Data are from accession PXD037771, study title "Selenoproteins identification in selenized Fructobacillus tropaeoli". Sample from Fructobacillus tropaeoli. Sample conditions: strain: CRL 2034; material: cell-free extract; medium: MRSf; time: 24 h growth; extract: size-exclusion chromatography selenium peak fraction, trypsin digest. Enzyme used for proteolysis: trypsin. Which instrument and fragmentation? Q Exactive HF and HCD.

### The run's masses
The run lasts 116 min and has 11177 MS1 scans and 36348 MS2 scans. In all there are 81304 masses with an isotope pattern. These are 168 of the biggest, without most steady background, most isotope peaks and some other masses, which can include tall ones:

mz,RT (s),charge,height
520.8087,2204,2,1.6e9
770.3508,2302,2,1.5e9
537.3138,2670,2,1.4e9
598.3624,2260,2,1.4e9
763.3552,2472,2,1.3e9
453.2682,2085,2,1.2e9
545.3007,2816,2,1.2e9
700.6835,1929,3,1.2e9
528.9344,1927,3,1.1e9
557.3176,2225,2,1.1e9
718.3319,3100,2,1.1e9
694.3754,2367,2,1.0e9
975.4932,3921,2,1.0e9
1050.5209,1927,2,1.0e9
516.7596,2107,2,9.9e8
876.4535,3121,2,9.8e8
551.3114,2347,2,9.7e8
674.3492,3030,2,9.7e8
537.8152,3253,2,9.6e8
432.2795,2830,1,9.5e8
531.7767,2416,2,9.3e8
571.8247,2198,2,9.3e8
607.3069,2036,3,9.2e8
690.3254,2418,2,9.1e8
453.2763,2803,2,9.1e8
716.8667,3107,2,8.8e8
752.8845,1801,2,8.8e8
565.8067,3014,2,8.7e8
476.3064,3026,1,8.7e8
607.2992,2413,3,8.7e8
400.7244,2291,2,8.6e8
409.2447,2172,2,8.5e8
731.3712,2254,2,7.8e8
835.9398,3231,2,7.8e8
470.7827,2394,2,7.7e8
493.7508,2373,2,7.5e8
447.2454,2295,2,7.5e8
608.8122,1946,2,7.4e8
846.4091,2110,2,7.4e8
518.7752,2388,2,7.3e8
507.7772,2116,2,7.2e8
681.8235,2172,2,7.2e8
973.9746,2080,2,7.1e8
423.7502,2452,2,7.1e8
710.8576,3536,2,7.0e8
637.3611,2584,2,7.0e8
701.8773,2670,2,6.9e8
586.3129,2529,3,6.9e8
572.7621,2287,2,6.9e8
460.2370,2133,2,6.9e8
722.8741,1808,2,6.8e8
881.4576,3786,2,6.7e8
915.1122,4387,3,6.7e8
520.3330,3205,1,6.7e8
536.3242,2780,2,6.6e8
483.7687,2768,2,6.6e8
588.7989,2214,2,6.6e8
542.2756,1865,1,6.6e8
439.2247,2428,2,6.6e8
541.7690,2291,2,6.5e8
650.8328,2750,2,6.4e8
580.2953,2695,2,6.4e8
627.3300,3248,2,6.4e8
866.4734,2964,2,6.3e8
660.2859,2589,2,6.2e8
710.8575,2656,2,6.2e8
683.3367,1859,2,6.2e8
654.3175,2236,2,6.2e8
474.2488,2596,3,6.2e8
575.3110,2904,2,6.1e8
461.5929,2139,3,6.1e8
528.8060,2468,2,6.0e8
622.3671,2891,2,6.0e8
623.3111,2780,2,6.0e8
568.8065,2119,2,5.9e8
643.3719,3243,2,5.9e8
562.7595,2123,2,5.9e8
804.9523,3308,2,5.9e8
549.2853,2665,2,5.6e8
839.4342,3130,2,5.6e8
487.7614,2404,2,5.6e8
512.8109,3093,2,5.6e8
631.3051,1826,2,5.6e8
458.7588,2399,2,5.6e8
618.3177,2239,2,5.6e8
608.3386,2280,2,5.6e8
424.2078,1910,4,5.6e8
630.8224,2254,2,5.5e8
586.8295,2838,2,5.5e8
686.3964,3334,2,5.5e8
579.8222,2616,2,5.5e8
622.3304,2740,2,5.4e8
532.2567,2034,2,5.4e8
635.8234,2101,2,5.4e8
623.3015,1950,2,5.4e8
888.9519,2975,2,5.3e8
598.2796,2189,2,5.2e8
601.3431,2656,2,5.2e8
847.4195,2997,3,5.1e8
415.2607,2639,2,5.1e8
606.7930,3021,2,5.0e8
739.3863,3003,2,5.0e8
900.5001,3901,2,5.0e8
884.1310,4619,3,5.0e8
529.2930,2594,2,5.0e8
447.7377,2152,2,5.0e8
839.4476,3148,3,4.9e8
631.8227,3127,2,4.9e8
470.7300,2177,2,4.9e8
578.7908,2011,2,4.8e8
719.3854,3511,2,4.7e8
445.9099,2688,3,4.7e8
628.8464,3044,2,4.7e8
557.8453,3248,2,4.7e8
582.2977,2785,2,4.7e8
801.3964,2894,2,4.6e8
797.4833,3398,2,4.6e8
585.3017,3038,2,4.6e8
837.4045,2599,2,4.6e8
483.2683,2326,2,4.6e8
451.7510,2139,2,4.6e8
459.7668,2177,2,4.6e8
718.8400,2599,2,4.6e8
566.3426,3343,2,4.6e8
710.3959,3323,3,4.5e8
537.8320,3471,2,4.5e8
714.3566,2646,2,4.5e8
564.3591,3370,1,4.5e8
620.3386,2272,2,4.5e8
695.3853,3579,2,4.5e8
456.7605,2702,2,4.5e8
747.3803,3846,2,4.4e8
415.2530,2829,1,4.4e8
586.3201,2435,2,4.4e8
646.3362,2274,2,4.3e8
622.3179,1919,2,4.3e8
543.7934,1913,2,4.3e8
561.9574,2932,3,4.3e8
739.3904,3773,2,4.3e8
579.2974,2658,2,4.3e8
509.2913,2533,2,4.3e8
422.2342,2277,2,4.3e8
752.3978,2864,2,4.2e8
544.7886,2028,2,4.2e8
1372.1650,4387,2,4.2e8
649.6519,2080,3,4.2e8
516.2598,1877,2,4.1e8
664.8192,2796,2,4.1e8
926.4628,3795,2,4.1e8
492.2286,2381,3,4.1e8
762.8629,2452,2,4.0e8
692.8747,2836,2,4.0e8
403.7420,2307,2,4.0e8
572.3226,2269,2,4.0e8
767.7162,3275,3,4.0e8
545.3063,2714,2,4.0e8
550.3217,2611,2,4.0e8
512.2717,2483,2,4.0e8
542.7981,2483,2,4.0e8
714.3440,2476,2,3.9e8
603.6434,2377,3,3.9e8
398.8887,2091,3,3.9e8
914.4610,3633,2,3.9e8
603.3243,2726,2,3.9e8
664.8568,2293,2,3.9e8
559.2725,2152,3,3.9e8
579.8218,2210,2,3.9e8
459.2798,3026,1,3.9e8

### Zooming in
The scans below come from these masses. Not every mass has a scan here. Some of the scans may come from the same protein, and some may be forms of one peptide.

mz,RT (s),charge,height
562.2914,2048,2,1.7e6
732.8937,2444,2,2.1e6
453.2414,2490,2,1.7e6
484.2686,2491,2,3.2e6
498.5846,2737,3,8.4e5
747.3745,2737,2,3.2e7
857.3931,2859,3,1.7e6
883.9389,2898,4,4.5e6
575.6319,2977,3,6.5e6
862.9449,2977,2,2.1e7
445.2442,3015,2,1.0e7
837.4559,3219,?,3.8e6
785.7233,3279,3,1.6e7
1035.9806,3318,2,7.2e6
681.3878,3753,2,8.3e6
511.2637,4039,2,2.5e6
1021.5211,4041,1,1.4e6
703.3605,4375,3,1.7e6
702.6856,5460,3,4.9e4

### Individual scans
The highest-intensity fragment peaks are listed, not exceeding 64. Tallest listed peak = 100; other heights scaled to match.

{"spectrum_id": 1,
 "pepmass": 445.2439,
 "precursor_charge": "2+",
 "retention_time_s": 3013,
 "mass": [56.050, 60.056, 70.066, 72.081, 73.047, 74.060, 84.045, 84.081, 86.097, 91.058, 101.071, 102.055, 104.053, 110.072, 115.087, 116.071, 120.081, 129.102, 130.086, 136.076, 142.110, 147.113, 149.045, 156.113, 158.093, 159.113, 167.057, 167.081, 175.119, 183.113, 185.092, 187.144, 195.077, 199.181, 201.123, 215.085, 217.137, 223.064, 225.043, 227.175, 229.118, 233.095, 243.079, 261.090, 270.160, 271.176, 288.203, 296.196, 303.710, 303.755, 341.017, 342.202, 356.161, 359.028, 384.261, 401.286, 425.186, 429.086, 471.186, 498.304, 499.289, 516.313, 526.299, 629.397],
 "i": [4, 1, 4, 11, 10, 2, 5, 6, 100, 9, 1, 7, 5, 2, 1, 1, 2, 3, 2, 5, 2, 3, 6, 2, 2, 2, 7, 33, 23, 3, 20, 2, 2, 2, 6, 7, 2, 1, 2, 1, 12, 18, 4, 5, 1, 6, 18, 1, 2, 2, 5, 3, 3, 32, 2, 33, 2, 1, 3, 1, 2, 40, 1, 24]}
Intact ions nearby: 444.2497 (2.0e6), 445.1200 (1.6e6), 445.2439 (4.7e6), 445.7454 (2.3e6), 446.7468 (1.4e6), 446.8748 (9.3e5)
Sequence: EMLDIIR
ID confidence: almost certain, 99%
Source protein: Diacylglycerol kinase (FTRO_0022230, A0A3F3H268)
Labelled peaks: 84.045 -> imm(E-H2O) | 86.097 -> imm(L/I) | 102.055 -> a1 | 104.053 -> imm(M) | 158.093 -> y1-NH3 | 175.119 -> y1 | 199.181 -> internal-II-CO | 201.123 -> internal-LD-CO | 227.175 -> internal-II | 229.118 -> internal-LD | 233.095 -> a2 | 243.079 -> b2-H2O | 261.090 -> b2 | 271.176 -> y2-NH3 | 288.203 -> y2 | 342.202 -> internal-LDI | 356.161 -> b3-H2O | 384.261 -> y3-NH3 | 401.286 -> y3 | 471.186 -> b4-H2O | 498.304 -> y4-H2O | 499.289 -> y4-NH3 | 516.313 -> y4 | 629.397 -> y5

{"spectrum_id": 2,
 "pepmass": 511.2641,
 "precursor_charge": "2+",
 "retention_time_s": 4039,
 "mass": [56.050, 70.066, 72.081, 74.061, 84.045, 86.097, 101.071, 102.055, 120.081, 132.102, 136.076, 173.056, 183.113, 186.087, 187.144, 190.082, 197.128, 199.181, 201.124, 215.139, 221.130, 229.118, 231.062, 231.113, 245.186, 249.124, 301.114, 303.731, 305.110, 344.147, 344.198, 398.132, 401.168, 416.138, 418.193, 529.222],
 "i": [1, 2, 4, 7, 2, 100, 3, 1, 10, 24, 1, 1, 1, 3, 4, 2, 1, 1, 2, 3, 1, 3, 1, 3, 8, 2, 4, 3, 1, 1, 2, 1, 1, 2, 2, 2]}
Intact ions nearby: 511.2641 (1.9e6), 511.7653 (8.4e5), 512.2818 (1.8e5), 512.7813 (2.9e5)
Sequence: LDDGQFTLL
ID confidence: almost certain, 99%
Source protein: Diacylglycerol kinase (FTRO_0022230, A0A3F3H268)
Labelled peaks: 74.061 -> imm(T) | 84.045 -> imm(Q-NH3) | 86.097 -> imm(L/I) | 101.071 -> imm(Q) | 120.081 -> imm(F) | 132.102 -> y1 | 173.056 -> internal-DG | 186.087 -> internal-GQ | 187.144 -> internal-TL-CO | 197.128 -> internal-TL-H2O | 201.124 -> a2 | 215.139 -> internal-TL | 221.130 -> internal-FT-CO | 229.118 -> b2 | 231.062 -> internal-DD | 231.113 -> internal-FT-H2O | 245.186 -> y2 | 249.124 -> internal-FT | 301.114 -> internal-DGQ | 344.147 -> b3 | 401.168 -> b4 | 529.222 -> b5

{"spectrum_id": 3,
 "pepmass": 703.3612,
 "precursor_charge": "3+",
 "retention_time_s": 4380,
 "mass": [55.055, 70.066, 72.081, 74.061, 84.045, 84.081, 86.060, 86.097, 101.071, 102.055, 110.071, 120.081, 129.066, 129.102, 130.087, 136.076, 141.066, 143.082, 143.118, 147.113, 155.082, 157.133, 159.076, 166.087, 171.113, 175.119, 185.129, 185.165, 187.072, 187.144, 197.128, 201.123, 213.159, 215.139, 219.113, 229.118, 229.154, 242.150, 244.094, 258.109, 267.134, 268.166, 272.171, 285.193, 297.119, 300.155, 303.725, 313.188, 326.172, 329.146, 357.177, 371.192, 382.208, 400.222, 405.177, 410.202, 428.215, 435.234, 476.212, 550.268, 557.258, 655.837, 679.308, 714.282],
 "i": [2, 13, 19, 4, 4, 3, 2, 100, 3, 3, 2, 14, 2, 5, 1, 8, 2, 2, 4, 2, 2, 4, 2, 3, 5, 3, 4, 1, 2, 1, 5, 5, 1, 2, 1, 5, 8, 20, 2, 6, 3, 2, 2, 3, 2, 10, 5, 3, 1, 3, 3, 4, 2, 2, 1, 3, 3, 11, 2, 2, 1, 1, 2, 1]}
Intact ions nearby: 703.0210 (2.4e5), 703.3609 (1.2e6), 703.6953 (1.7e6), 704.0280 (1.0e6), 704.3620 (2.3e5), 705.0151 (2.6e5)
Sequence: no reliable match

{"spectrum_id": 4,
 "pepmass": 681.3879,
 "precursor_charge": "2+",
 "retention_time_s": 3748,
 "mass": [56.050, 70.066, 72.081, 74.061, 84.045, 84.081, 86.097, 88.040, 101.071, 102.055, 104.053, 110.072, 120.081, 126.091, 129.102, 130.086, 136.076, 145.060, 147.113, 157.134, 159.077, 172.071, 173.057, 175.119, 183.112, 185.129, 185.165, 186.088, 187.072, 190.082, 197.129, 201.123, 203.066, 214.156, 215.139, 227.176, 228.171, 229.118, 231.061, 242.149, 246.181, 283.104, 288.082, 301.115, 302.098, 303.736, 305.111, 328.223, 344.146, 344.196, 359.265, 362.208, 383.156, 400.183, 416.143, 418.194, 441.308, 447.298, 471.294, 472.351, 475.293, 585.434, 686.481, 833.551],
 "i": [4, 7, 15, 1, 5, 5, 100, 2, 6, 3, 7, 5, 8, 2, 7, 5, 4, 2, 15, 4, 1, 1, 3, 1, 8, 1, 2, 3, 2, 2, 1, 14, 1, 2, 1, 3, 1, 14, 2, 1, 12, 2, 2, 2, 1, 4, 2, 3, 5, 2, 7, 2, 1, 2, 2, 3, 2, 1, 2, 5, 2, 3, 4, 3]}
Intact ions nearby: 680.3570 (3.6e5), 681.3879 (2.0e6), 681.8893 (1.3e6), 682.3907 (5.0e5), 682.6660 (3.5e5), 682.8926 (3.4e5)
Against scan 2, this peptide measures about 340.25 Da heavier. Shared peaks include that scan's b2 and b3. Shifted by that mass: scan 2's y1 to 472.351 (y4 here), y2 to 585.434 (y5 here).
Sequence: LDDGQFTLLIVK
ID confidence: almost certain, 99%
Source protein: Diacylglycerol kinase (FTRO_0022230, A0A3F3H268)
Labelled peaks: 72.081 -> imm(V) | 74.061 -> imm(T) | 84.045 -> imm(Q-NH3) | 84.081 -> imm(K-NH3) | 86.097 -> imm(L/I) | 88.040 -> imm(D) | 101.071 -> imm(Q) | 120.081 -> imm(F) | 129.102 -> y1-H2O | 130.086 -> y1-NH3 | 145.060 -> internal-DG-CO | 147.113 -> y1 | 173.057 -> internal-DG | 186.088 -> internal-GQ | 197.129 -> internal-TL-H2O | 201.123 -> a2 | 203.066 -> internal-DD-CO | 215.139 -> internal-TL | 227.176 -> internal-LL | 228.171 -> y2-H2O | 229.118 -> b2 | 231.061 -> internal-DD | 246.181 -> y2 | 288.082 -> internal-DDG | 301.115 -> internal-DGQ | 328.223 -> internal-TLL | 344.146 -> b3 | 344.196 -> internal-FTL-H2O | 359.265 -> y3 | 362.208 -> internal-FTL | 383.156 -> b4-H2O | 416.143 -> internal-DDGQ | 441.308 -> internal-TLLI | 472.351 -> y4 | 475.293 -> internal-FTLL | 585.434 -> y5 | 686.481 -> y6 | 833.551 -> y7

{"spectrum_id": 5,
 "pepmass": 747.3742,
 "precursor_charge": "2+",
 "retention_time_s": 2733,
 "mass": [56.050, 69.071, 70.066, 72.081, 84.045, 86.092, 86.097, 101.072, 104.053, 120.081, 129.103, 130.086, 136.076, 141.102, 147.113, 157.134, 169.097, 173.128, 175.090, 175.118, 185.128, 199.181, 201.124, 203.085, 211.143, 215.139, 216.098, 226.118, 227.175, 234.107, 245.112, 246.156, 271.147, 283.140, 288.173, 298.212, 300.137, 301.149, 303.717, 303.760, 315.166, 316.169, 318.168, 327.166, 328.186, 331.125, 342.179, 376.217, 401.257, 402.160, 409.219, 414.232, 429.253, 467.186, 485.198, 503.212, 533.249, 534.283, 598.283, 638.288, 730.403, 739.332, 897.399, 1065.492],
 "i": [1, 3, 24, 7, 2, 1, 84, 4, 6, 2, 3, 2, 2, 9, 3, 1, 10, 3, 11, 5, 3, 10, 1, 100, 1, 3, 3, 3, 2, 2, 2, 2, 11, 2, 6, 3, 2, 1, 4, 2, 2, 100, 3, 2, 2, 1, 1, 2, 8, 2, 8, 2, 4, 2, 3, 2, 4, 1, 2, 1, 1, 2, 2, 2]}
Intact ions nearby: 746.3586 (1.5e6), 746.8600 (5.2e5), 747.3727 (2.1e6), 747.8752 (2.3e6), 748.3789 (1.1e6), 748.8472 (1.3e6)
Sequence: MAIIPAGTTNDYAR
ID confidence: almost certain, 99%
Source protein: Diacylglycerol kinase (FTRO_0022230, A0A3F3H268)
Labelled peaks: 70.066 -> imm(P) | 86.097 -> imm(L/I) | 104.053 -> imm(M) | 136.076 -> imm(Y) | 141.102 -> internal-PA-CO | 157.134 -> internal-AI-CO | 169.097 -> internal-PA | 175.090 -> a2 | 175.118 -> y1 | 185.128 -> internal-AI | 199.181 -> internal-II-CO | 203.085 -> b2 | 211.143 -> internal-IP | 216.098 -> internal-TN | 226.118 -> internal-PAG | 227.175 -> internal-II | 246.156 -> y2 | 288.173 -> a3 | 298.212 -> internal-AII | 316.169 -> b3 | 327.166 -> internal-PAGT | 331.125 -> internal-TND | 401.257 -> a4 | 409.219 -> y3 | 429.253 -> b4 | 533.249 -> y10^2+ | 638.288 -> y5 | 739.332 -> y6 | 897.399 -> y8 | 1065.492 -> y10

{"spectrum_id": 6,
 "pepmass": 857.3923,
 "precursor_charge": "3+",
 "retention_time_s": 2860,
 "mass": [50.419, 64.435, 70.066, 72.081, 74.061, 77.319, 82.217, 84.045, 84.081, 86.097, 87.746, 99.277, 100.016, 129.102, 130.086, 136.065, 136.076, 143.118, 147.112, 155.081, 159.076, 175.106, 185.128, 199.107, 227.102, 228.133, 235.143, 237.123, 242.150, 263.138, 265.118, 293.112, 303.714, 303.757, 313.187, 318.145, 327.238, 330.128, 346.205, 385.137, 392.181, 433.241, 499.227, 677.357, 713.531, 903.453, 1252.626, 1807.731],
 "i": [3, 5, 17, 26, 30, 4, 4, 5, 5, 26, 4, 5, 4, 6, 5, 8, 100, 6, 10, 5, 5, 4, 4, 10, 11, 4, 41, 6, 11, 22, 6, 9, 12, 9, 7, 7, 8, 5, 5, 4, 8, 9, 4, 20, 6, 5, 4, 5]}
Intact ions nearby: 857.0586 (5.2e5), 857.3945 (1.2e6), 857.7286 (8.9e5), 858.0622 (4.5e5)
Sequence: VYEEAGYETSTYATTPEPFSAQK with an M+1 precursor
ID confidence: highly likely, 90%
Source protein: Diacylglycerol kinase (FTRO_0022230, A0A3F3H268)
Labelled peaks: 70.066 -> imm(P) | 72.081 -> imm(V) | 74.061 -> y1^2+ | 84.045 -> imm(E-H2O) | 84.081 -> imm(K-NH3) | 129.102 -> y1-H2O | 130.086 -> y1-NH3 | 136.076 -> imm(Y) | 147.112 -> y1 | 159.076 -> internal-SA | 199.107 -> internal-TP | 227.102 -> internal-PE | 235.143 -> a2 | 237.123 -> internal-TY-CO | 263.138 -> b2 | 265.118 -> internal-TY | 293.112 -> internal-YE | 330.128 -> internal-EEA | 346.205 -> y3 | 392.181 -> b3 | 433.241 -> y4 | 677.357 -> y6 | 903.453 -> y8

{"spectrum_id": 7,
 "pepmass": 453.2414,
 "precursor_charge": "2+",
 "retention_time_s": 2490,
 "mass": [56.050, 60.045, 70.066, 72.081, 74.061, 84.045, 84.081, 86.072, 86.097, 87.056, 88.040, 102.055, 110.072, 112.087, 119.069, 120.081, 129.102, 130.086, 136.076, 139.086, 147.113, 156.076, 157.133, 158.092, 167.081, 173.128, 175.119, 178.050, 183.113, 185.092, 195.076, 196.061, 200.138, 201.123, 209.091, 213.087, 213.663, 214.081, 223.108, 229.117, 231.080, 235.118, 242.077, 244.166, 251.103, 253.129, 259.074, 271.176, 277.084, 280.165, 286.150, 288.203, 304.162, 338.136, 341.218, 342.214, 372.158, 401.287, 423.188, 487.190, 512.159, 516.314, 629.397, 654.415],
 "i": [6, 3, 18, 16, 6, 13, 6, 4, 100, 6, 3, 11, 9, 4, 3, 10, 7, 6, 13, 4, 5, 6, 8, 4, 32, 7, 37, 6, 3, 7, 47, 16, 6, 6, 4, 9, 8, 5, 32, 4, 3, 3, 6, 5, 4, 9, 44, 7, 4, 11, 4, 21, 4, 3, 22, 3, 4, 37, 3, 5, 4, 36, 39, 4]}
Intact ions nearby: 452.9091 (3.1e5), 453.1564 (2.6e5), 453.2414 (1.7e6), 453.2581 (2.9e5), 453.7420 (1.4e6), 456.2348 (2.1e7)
Relative to scan 1, the neutral mass is about 16.00 Da heavier. Shared peaks include scan 1's y1, y2, y3, y4 and y5. Moved by the same mass: scan 1's b2 to 277.084.
Sequence: EM(+15.99)LDIIR
ID confidence: almost certain, 99%
Source protein: Diacylglycerol kinase (FTRO_0022230, A0A3F3H268)
Labelled peaks: 84.045 -> imm(E-H2O) | 86.097 -> imm(L/I) | 88.040 -> imm(D) | 102.055 -> a1 | 112.087 -> imm(R-NH3) | 158.092 -> y1-NH3 | 175.119 -> y1 | 201.123 -> internal-LD-CO | 213.087 -> b2-CH4SO | 229.117 -> internal-LD | 259.074 -> b2-H2O | 271.176 -> y2-NH3 | 277.084 -> b2 | 288.203 -> y2 | 372.158 -> b3-H2O | 401.287 -> y3 | 487.190 -> b4-H2O | 516.314 -> y4 | 629.397 -> y5

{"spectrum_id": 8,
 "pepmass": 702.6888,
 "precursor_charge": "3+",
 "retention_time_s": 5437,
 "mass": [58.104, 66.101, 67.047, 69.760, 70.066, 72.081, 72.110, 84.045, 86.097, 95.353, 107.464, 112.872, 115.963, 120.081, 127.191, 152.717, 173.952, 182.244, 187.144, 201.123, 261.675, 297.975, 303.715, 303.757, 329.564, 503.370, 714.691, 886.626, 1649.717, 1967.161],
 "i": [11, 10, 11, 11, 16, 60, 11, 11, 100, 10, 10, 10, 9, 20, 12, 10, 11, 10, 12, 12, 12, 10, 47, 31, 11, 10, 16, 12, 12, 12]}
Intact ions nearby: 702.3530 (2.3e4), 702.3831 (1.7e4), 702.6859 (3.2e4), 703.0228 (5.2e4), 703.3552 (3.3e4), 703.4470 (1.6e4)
Sequence: no peptide assigned

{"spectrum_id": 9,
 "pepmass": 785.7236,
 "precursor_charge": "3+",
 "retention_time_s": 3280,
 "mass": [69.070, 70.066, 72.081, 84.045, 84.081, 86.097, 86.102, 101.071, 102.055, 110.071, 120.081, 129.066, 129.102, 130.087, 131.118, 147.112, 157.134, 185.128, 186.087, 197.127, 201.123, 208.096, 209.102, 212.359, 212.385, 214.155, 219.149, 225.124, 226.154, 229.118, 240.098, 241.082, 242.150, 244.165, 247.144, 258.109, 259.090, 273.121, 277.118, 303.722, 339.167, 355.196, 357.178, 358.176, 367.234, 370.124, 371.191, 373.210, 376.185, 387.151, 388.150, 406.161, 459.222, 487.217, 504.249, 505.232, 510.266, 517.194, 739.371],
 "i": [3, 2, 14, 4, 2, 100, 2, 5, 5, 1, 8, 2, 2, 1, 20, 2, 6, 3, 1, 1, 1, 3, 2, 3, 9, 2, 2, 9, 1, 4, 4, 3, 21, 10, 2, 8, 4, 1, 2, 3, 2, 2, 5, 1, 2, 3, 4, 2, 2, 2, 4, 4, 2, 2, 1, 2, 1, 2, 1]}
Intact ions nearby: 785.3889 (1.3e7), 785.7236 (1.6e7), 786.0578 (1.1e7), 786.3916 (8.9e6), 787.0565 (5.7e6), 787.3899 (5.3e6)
Sequence: IQEEFVEQVEALEATQHEPK with an M+1 precursor
ID confidence: highly likely, 90%
Source protein: Diacylglycerol kinase (FTRO_0022230, A0A3F3H268)
Labelled peaks: 70.066 -> imm(P) | 72.081 -> imm(V) | 84.045 -> imm(E-H2O) | 84.081 -> imm(K-NH3) | 86.097 -> imm(L/I) | 101.071 -> imm(Q) | 102.055 -> imm(E) | 110.071 -> imm(H) | 120.081 -> imm(F) | 129.102 -> y1-H2O | 130.087 -> y1-NH3 | 147.112 -> y1 | 157.134 -> internal-AL-CO | 185.128 -> internal-AL | 201.123 -> internal-VE-CO | 214.155 -> a2 | 219.149 -> internal-FV-CO | 225.124 -> b2-NH3 | 226.154 -> y2-H2O | 229.118 -> internal-VE | 240.098 -> internal-QE-H2O | 241.082 -> internal-EE-H2O | 242.150 -> b2 | 244.165 -> y2 | 247.144 -> internal-FV | 258.109 -> internal-QE | 259.090 -> internal-EE | 277.118 -> internal-EF | 339.167 -> internal-VEQ-H2O | 355.196 -> y3-H2O | 357.178 -> internal-VEQ | 358.176 -> internal-EFV-H2O | 371.191 -> b3 | 373.210 -> y3 | 376.185 -> internal-EFV | 387.151 -> internal-QEE | 388.150 -> internal-EEF-H2O | 406.161 -> internal-EEF | 505.232 -> internal-EEFV | 510.266 -> y4 | 739.371 -> y6

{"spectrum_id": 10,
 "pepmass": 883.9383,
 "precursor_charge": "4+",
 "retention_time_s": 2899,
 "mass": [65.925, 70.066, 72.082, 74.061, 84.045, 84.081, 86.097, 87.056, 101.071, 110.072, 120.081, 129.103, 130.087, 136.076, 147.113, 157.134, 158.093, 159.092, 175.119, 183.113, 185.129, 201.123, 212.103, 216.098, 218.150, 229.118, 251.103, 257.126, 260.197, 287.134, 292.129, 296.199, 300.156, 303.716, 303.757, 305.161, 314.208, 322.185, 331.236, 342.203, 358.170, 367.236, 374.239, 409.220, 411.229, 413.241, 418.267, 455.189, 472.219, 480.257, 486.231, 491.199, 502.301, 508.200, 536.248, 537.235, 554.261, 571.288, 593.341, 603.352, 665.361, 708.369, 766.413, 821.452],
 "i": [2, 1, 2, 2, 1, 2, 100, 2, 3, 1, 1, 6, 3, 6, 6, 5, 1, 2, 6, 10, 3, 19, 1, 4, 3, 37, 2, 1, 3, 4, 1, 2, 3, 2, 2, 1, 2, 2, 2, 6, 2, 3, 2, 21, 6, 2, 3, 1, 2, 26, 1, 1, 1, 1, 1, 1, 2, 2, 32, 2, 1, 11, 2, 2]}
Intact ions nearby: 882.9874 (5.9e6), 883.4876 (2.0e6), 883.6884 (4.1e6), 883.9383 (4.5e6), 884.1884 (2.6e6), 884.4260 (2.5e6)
Sequence: VEITPLSDDHPIKVNLDGEYGGDAPM(+15.99)TFENLK with an M+2 precursor
ID confidence: about even, 55%
Source protein: Diacylglycerol kinase (FTRO_0022230, A0A3F3H268), if the peptide is right
Labelled peaks: 70.066 -> imm(P) | 72.082 -> imm(V) | 74.061 -> y1^2+ | 84.045 -> imm(E-H2O) | 84.081 -> imm(K-NH3) | 86.097 -> imm(L/I) | 87.056 -> imm(N) | 110.072 -> imm(H) | 120.081 -> imm(F) | 129.103 -> y1-H2O | 130.087 -> y1-NH3 | 136.076 -> imm(Y) | 147.113 -> y1 | 201.123 -> a2 | 229.118 -> b2 | 260.197 -> y2 | 314.208 -> a3 | 342.203 -> b3 | 374.239 -> y3

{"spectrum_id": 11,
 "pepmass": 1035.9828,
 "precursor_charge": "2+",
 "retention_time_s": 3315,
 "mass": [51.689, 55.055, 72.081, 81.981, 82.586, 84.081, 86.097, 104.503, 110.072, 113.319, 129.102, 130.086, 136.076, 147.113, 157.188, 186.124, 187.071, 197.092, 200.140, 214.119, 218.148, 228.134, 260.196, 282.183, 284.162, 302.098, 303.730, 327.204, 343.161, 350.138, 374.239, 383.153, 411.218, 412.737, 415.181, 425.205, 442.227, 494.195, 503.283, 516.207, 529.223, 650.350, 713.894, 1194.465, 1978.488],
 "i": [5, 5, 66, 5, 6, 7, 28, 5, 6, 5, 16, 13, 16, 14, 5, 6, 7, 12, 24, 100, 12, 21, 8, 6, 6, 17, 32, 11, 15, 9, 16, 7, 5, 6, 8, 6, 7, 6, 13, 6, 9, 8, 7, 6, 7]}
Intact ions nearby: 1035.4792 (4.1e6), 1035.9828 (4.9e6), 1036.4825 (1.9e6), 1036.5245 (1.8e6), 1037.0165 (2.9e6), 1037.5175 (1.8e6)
Sequence: VNLDGEYGGDAPMTFENLK with an M+1 precursor
ID confidence: highly likely, 90%
Source protein: Diacylglycerol kinase (FTRO_0022230, A0A3F3H268)
Labelled peaks: 72.081 -> imm(V) | 84.081 -> imm(K-NH3) | 86.097 -> imm(L/I) | 129.102 -> y1-H2O | 130.086 -> y1-NH3 | 136.076 -> imm(Y) | 147.113 -> y1 | 186.124 -> a2 | 187.071 -> internal-GE | 197.092 -> b2-NH3 | 200.140 -> internal-NL-CO | 214.119 -> b2 | 228.134 -> internal-NL | 260.196 -> y2 | 302.098 -> internal-DGE | 327.204 -> b3 | 343.161 -> internal-NLD | 350.138 -> internal-GEY | 374.239 -> y3 | 415.181 -> internal-LDGE | 425.205 -> b4-NH3 | 442.227 -> b4 | 503.283 -> y4 | 650.350 -> y5

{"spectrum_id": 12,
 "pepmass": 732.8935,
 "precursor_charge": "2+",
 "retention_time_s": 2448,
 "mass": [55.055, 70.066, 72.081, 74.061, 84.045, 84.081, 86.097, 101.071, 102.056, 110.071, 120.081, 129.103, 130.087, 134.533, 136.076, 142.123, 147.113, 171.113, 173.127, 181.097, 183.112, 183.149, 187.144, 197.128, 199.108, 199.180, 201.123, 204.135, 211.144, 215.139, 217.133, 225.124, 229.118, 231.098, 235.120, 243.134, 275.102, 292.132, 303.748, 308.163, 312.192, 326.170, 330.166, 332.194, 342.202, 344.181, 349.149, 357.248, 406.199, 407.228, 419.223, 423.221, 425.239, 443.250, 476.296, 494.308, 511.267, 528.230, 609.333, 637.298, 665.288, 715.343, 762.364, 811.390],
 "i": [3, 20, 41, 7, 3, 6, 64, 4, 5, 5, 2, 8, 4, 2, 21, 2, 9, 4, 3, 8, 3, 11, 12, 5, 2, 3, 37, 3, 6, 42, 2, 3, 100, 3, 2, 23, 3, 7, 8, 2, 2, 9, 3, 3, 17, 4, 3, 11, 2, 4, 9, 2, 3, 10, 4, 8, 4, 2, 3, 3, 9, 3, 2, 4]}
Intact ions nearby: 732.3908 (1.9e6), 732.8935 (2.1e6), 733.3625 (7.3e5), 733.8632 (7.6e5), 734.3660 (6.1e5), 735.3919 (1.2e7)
Sequence: VEITPLSDDHPIK with an M+1 precursor
ID confidence: almost certain, 99%
Source protein: Diacylglycerol kinase (FTRO_0022230, A0A3F3H268)
Labelled peaks: 70.066 -> imm(P) | 72.081 -> imm(V) | 74.061 -> imm(T) | 84.045 -> imm(E-H2O) | 84.081 -> imm(K-NH3) | 86.097 -> imm(L/I) | 102.056 -> imm(E) | 110.071 -> imm(H) | 129.103 -> y1-H2O | 130.087 -> y1-NH3 | 147.113 -> y1 | 171.113 -> internal-TP-CO | 181.097 -> internal-TP-H2O | 183.149 -> internal-PL-CO | 187.144 -> internal-IT-CO | 197.128 -> internal-IT-H2O | 199.108 -> internal-TP | 201.123 -> a2 | 211.144 -> internal-PL | 215.139 -> internal-IT | 225.124 -> internal-EI-H2O | 229.118 -> b2 | 235.120 -> internal-HP | 243.134 -> internal-EI | 312.192 -> internal-ITP | 326.170 -> internal-EIT-H2O | 342.202 -> b3 | 344.181 -> internal-EIT | 357.248 -> y3 | 406.199 -> y7^2+ | 425.239 -> b4-H2O | 443.250 -> b4 | 476.296 -> y4-H2O | 494.308 -> y4 | 511.267 -> y9^2+ | 528.230 -> internal-PLSDD | 609.333 -> y5 | 665.288 -> internal-PLSDDH | 811.390 -> y7

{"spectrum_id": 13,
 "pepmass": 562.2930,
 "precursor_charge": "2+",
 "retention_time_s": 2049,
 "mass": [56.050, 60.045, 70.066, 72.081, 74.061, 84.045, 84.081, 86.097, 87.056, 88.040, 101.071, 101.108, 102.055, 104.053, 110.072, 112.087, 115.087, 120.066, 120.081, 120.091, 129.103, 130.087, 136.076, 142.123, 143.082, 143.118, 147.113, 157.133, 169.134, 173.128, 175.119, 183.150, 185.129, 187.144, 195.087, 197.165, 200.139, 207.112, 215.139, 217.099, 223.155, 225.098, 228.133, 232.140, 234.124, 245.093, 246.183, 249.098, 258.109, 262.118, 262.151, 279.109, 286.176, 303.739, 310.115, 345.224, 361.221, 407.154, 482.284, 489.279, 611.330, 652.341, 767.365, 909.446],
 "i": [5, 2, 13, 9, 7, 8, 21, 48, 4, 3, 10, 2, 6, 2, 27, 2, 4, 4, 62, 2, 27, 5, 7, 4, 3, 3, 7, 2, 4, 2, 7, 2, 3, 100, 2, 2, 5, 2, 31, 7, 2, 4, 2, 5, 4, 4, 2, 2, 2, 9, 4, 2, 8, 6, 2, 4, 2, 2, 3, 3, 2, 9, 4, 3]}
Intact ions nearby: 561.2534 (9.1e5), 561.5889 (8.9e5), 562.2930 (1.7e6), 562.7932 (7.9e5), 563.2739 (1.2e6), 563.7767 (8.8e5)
Sequence: TLAADYQVSR
ID confidence: almost certain, 99%
Source protein: GntR family (MngR) (FTRO_0080330, A0A3F3H503)
Labelled peaks: 60.045 -> imm(S) | 72.081 -> imm(V) | 74.061 -> a1 | 84.045 -> imm(Q-NH3) | 86.097 -> imm(L/I) | 88.040 -> imm(D) | 101.071 -> imm(Q) | 112.087 -> imm(R-NH3) | 115.087 -> internal-AA-CO | 136.076 -> imm(Y) | 143.082 -> internal-AA | 157.133 -> internal-LA-CO | 175.119 -> y1 | 185.129 -> internal-LA | 187.144 -> a2 | 200.139 -> internal-QV-CO | 215.139 -> b2 | 228.133 -> internal-QV | 258.109 -> internal-AAD | 262.151 -> y2 | 286.176 -> b3 | 361.221 -> y3 | 407.154 -> internal-DYQ | 489.279 -> y4 | 652.341 -> y5 | 767.365 -> y6 | 909.446 -> y8

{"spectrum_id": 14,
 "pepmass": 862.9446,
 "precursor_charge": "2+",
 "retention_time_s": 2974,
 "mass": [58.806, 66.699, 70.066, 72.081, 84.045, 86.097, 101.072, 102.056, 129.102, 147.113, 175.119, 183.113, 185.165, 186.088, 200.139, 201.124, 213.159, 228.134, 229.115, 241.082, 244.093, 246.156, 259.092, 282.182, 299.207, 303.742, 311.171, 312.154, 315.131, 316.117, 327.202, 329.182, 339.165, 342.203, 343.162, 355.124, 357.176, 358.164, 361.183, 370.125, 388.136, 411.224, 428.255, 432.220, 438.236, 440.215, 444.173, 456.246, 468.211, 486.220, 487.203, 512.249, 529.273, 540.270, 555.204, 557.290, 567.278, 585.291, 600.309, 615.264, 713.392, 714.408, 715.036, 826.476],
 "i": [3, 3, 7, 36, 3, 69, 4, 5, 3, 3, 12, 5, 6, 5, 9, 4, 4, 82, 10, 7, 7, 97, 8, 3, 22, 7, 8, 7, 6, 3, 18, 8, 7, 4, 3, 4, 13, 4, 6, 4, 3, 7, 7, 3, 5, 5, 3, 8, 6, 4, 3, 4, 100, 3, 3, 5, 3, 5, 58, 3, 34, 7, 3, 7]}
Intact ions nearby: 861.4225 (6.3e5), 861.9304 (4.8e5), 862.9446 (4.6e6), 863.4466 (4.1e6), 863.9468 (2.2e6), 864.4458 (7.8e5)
Sequence: GGLVEEEGQILAPADAR
ID confidence: almost certain, 99%
Source protein: Diacylglycerol kinase (FTRO_0022230, A0A3F3H268)
Labelled peaks: 70.066 -> imm(P) | 72.081 -> imm(V) | 84.045 -> imm(E-H2O) | 86.097 -> imm(L/I) | 101.072 -> imm(Q) | 102.056 -> imm(E) | 175.119 -> y1 | 185.165 -> internal-LV-CO | 186.088 -> internal-GQ | 200.139 -> a3 | 213.159 -> internal-LV | 228.134 -> b3 | 241.082 -> internal-EE-H2O | 246.156 -> y2 | 259.092 -> internal-EE | 282.182 -> internal-LAP | 299.207 -> a4 | 315.131 -> internal-EGQ | 327.202 -> b4 | 342.203 -> internal-LVE | 361.183 -> y3 | 370.125 -> internal-EEE-H2O | 388.136 -> internal-EEE | 432.220 -> y4 | 438.236 -> b5-H2O | 444.173 -> internal-EEGQ | 456.246 -> b5 | 487.203 -> internal-VEEE | 512.249 -> y5-NH3 | 529.273 -> y5 | 557.290 -> a6 | 567.278 -> b6-H2O | 585.291 -> b6 | 600.309 -> y6 | 713.392 -> y7 | 826.476 -> y8

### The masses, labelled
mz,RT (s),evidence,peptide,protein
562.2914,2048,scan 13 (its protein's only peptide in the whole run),TLAADYQVSR,GntR family (MngR) (A0A3F3H503) (rests on one peptide)
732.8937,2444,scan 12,VEITPLSDDHPIK with an M+1 precursor,Diacylglycerol kinase (A0A3F3H268)
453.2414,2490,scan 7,EM(+15.99)LDIIR,Diacylglycerol kinase (A0A3F3H268)
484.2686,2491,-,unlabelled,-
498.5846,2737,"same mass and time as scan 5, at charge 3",MAIIPAGTTNDYAR,Diacylglycerol kinase (A0A3F3H268)
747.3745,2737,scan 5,MAIIPAGTTNDYAR,Diacylglycerol kinase (A0A3F3H268)
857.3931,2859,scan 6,VYEEAGYETSTYATTPEPFSAQK with an M+1 precursor,Diacylglycerol kinase (A0A3F3H268)
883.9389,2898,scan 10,VEITPLSDDHPIKVNLDGEYGGDAPM(+15.99)TFENLK with an M+2 precursor (uncertain),"Diacylglycerol kinase (A0A3F3H268), if the peptide is right"
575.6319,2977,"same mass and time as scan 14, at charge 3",GGLVEEEGQILAPADAR,Diacylglycerol kinase (A0A3F3H268)
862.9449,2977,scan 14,GGLVEEEGQILAPADAR,Diacylglycerol kinase (A0A3F3H268)
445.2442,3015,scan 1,EMLDIIR,Diacylglycerol kinase (A0A3F3H268)
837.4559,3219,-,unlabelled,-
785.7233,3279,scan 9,IQEEFVEQVEALEATQHEPK with an M+1 precursor,Diacylglycerol kinase (A0A3F3H268)
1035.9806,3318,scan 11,VNLDGEYGGDAPMTFENLK with an M+1 precursor,Diacylglycerol kinase (A0A3F3H268)
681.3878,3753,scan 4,LDDGQFTLLIVK,Diacylglycerol kinase (A0A3F3H268)
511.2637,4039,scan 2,LDDGQFTLL,Diacylglycerol kinase (A0A3F3H268)
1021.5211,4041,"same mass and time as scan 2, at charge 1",LDDGQFTLL,Diacylglycerol kinase (A0A3F3H268)
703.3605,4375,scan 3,unlabelled,-
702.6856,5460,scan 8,unlabelled,-

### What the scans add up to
- Scans 1, 2, 4, 5, 6, 7, 9, 11, 12 and 14: 9 peptides of Diacylglycerol kinase (FTRO_0022230, A0A3F3H268). These scans cover residues 20-49, 87-100, 133-149, 232-243, 276-307 and 328-347 of its 354 residues. Scan 10 may belong here too.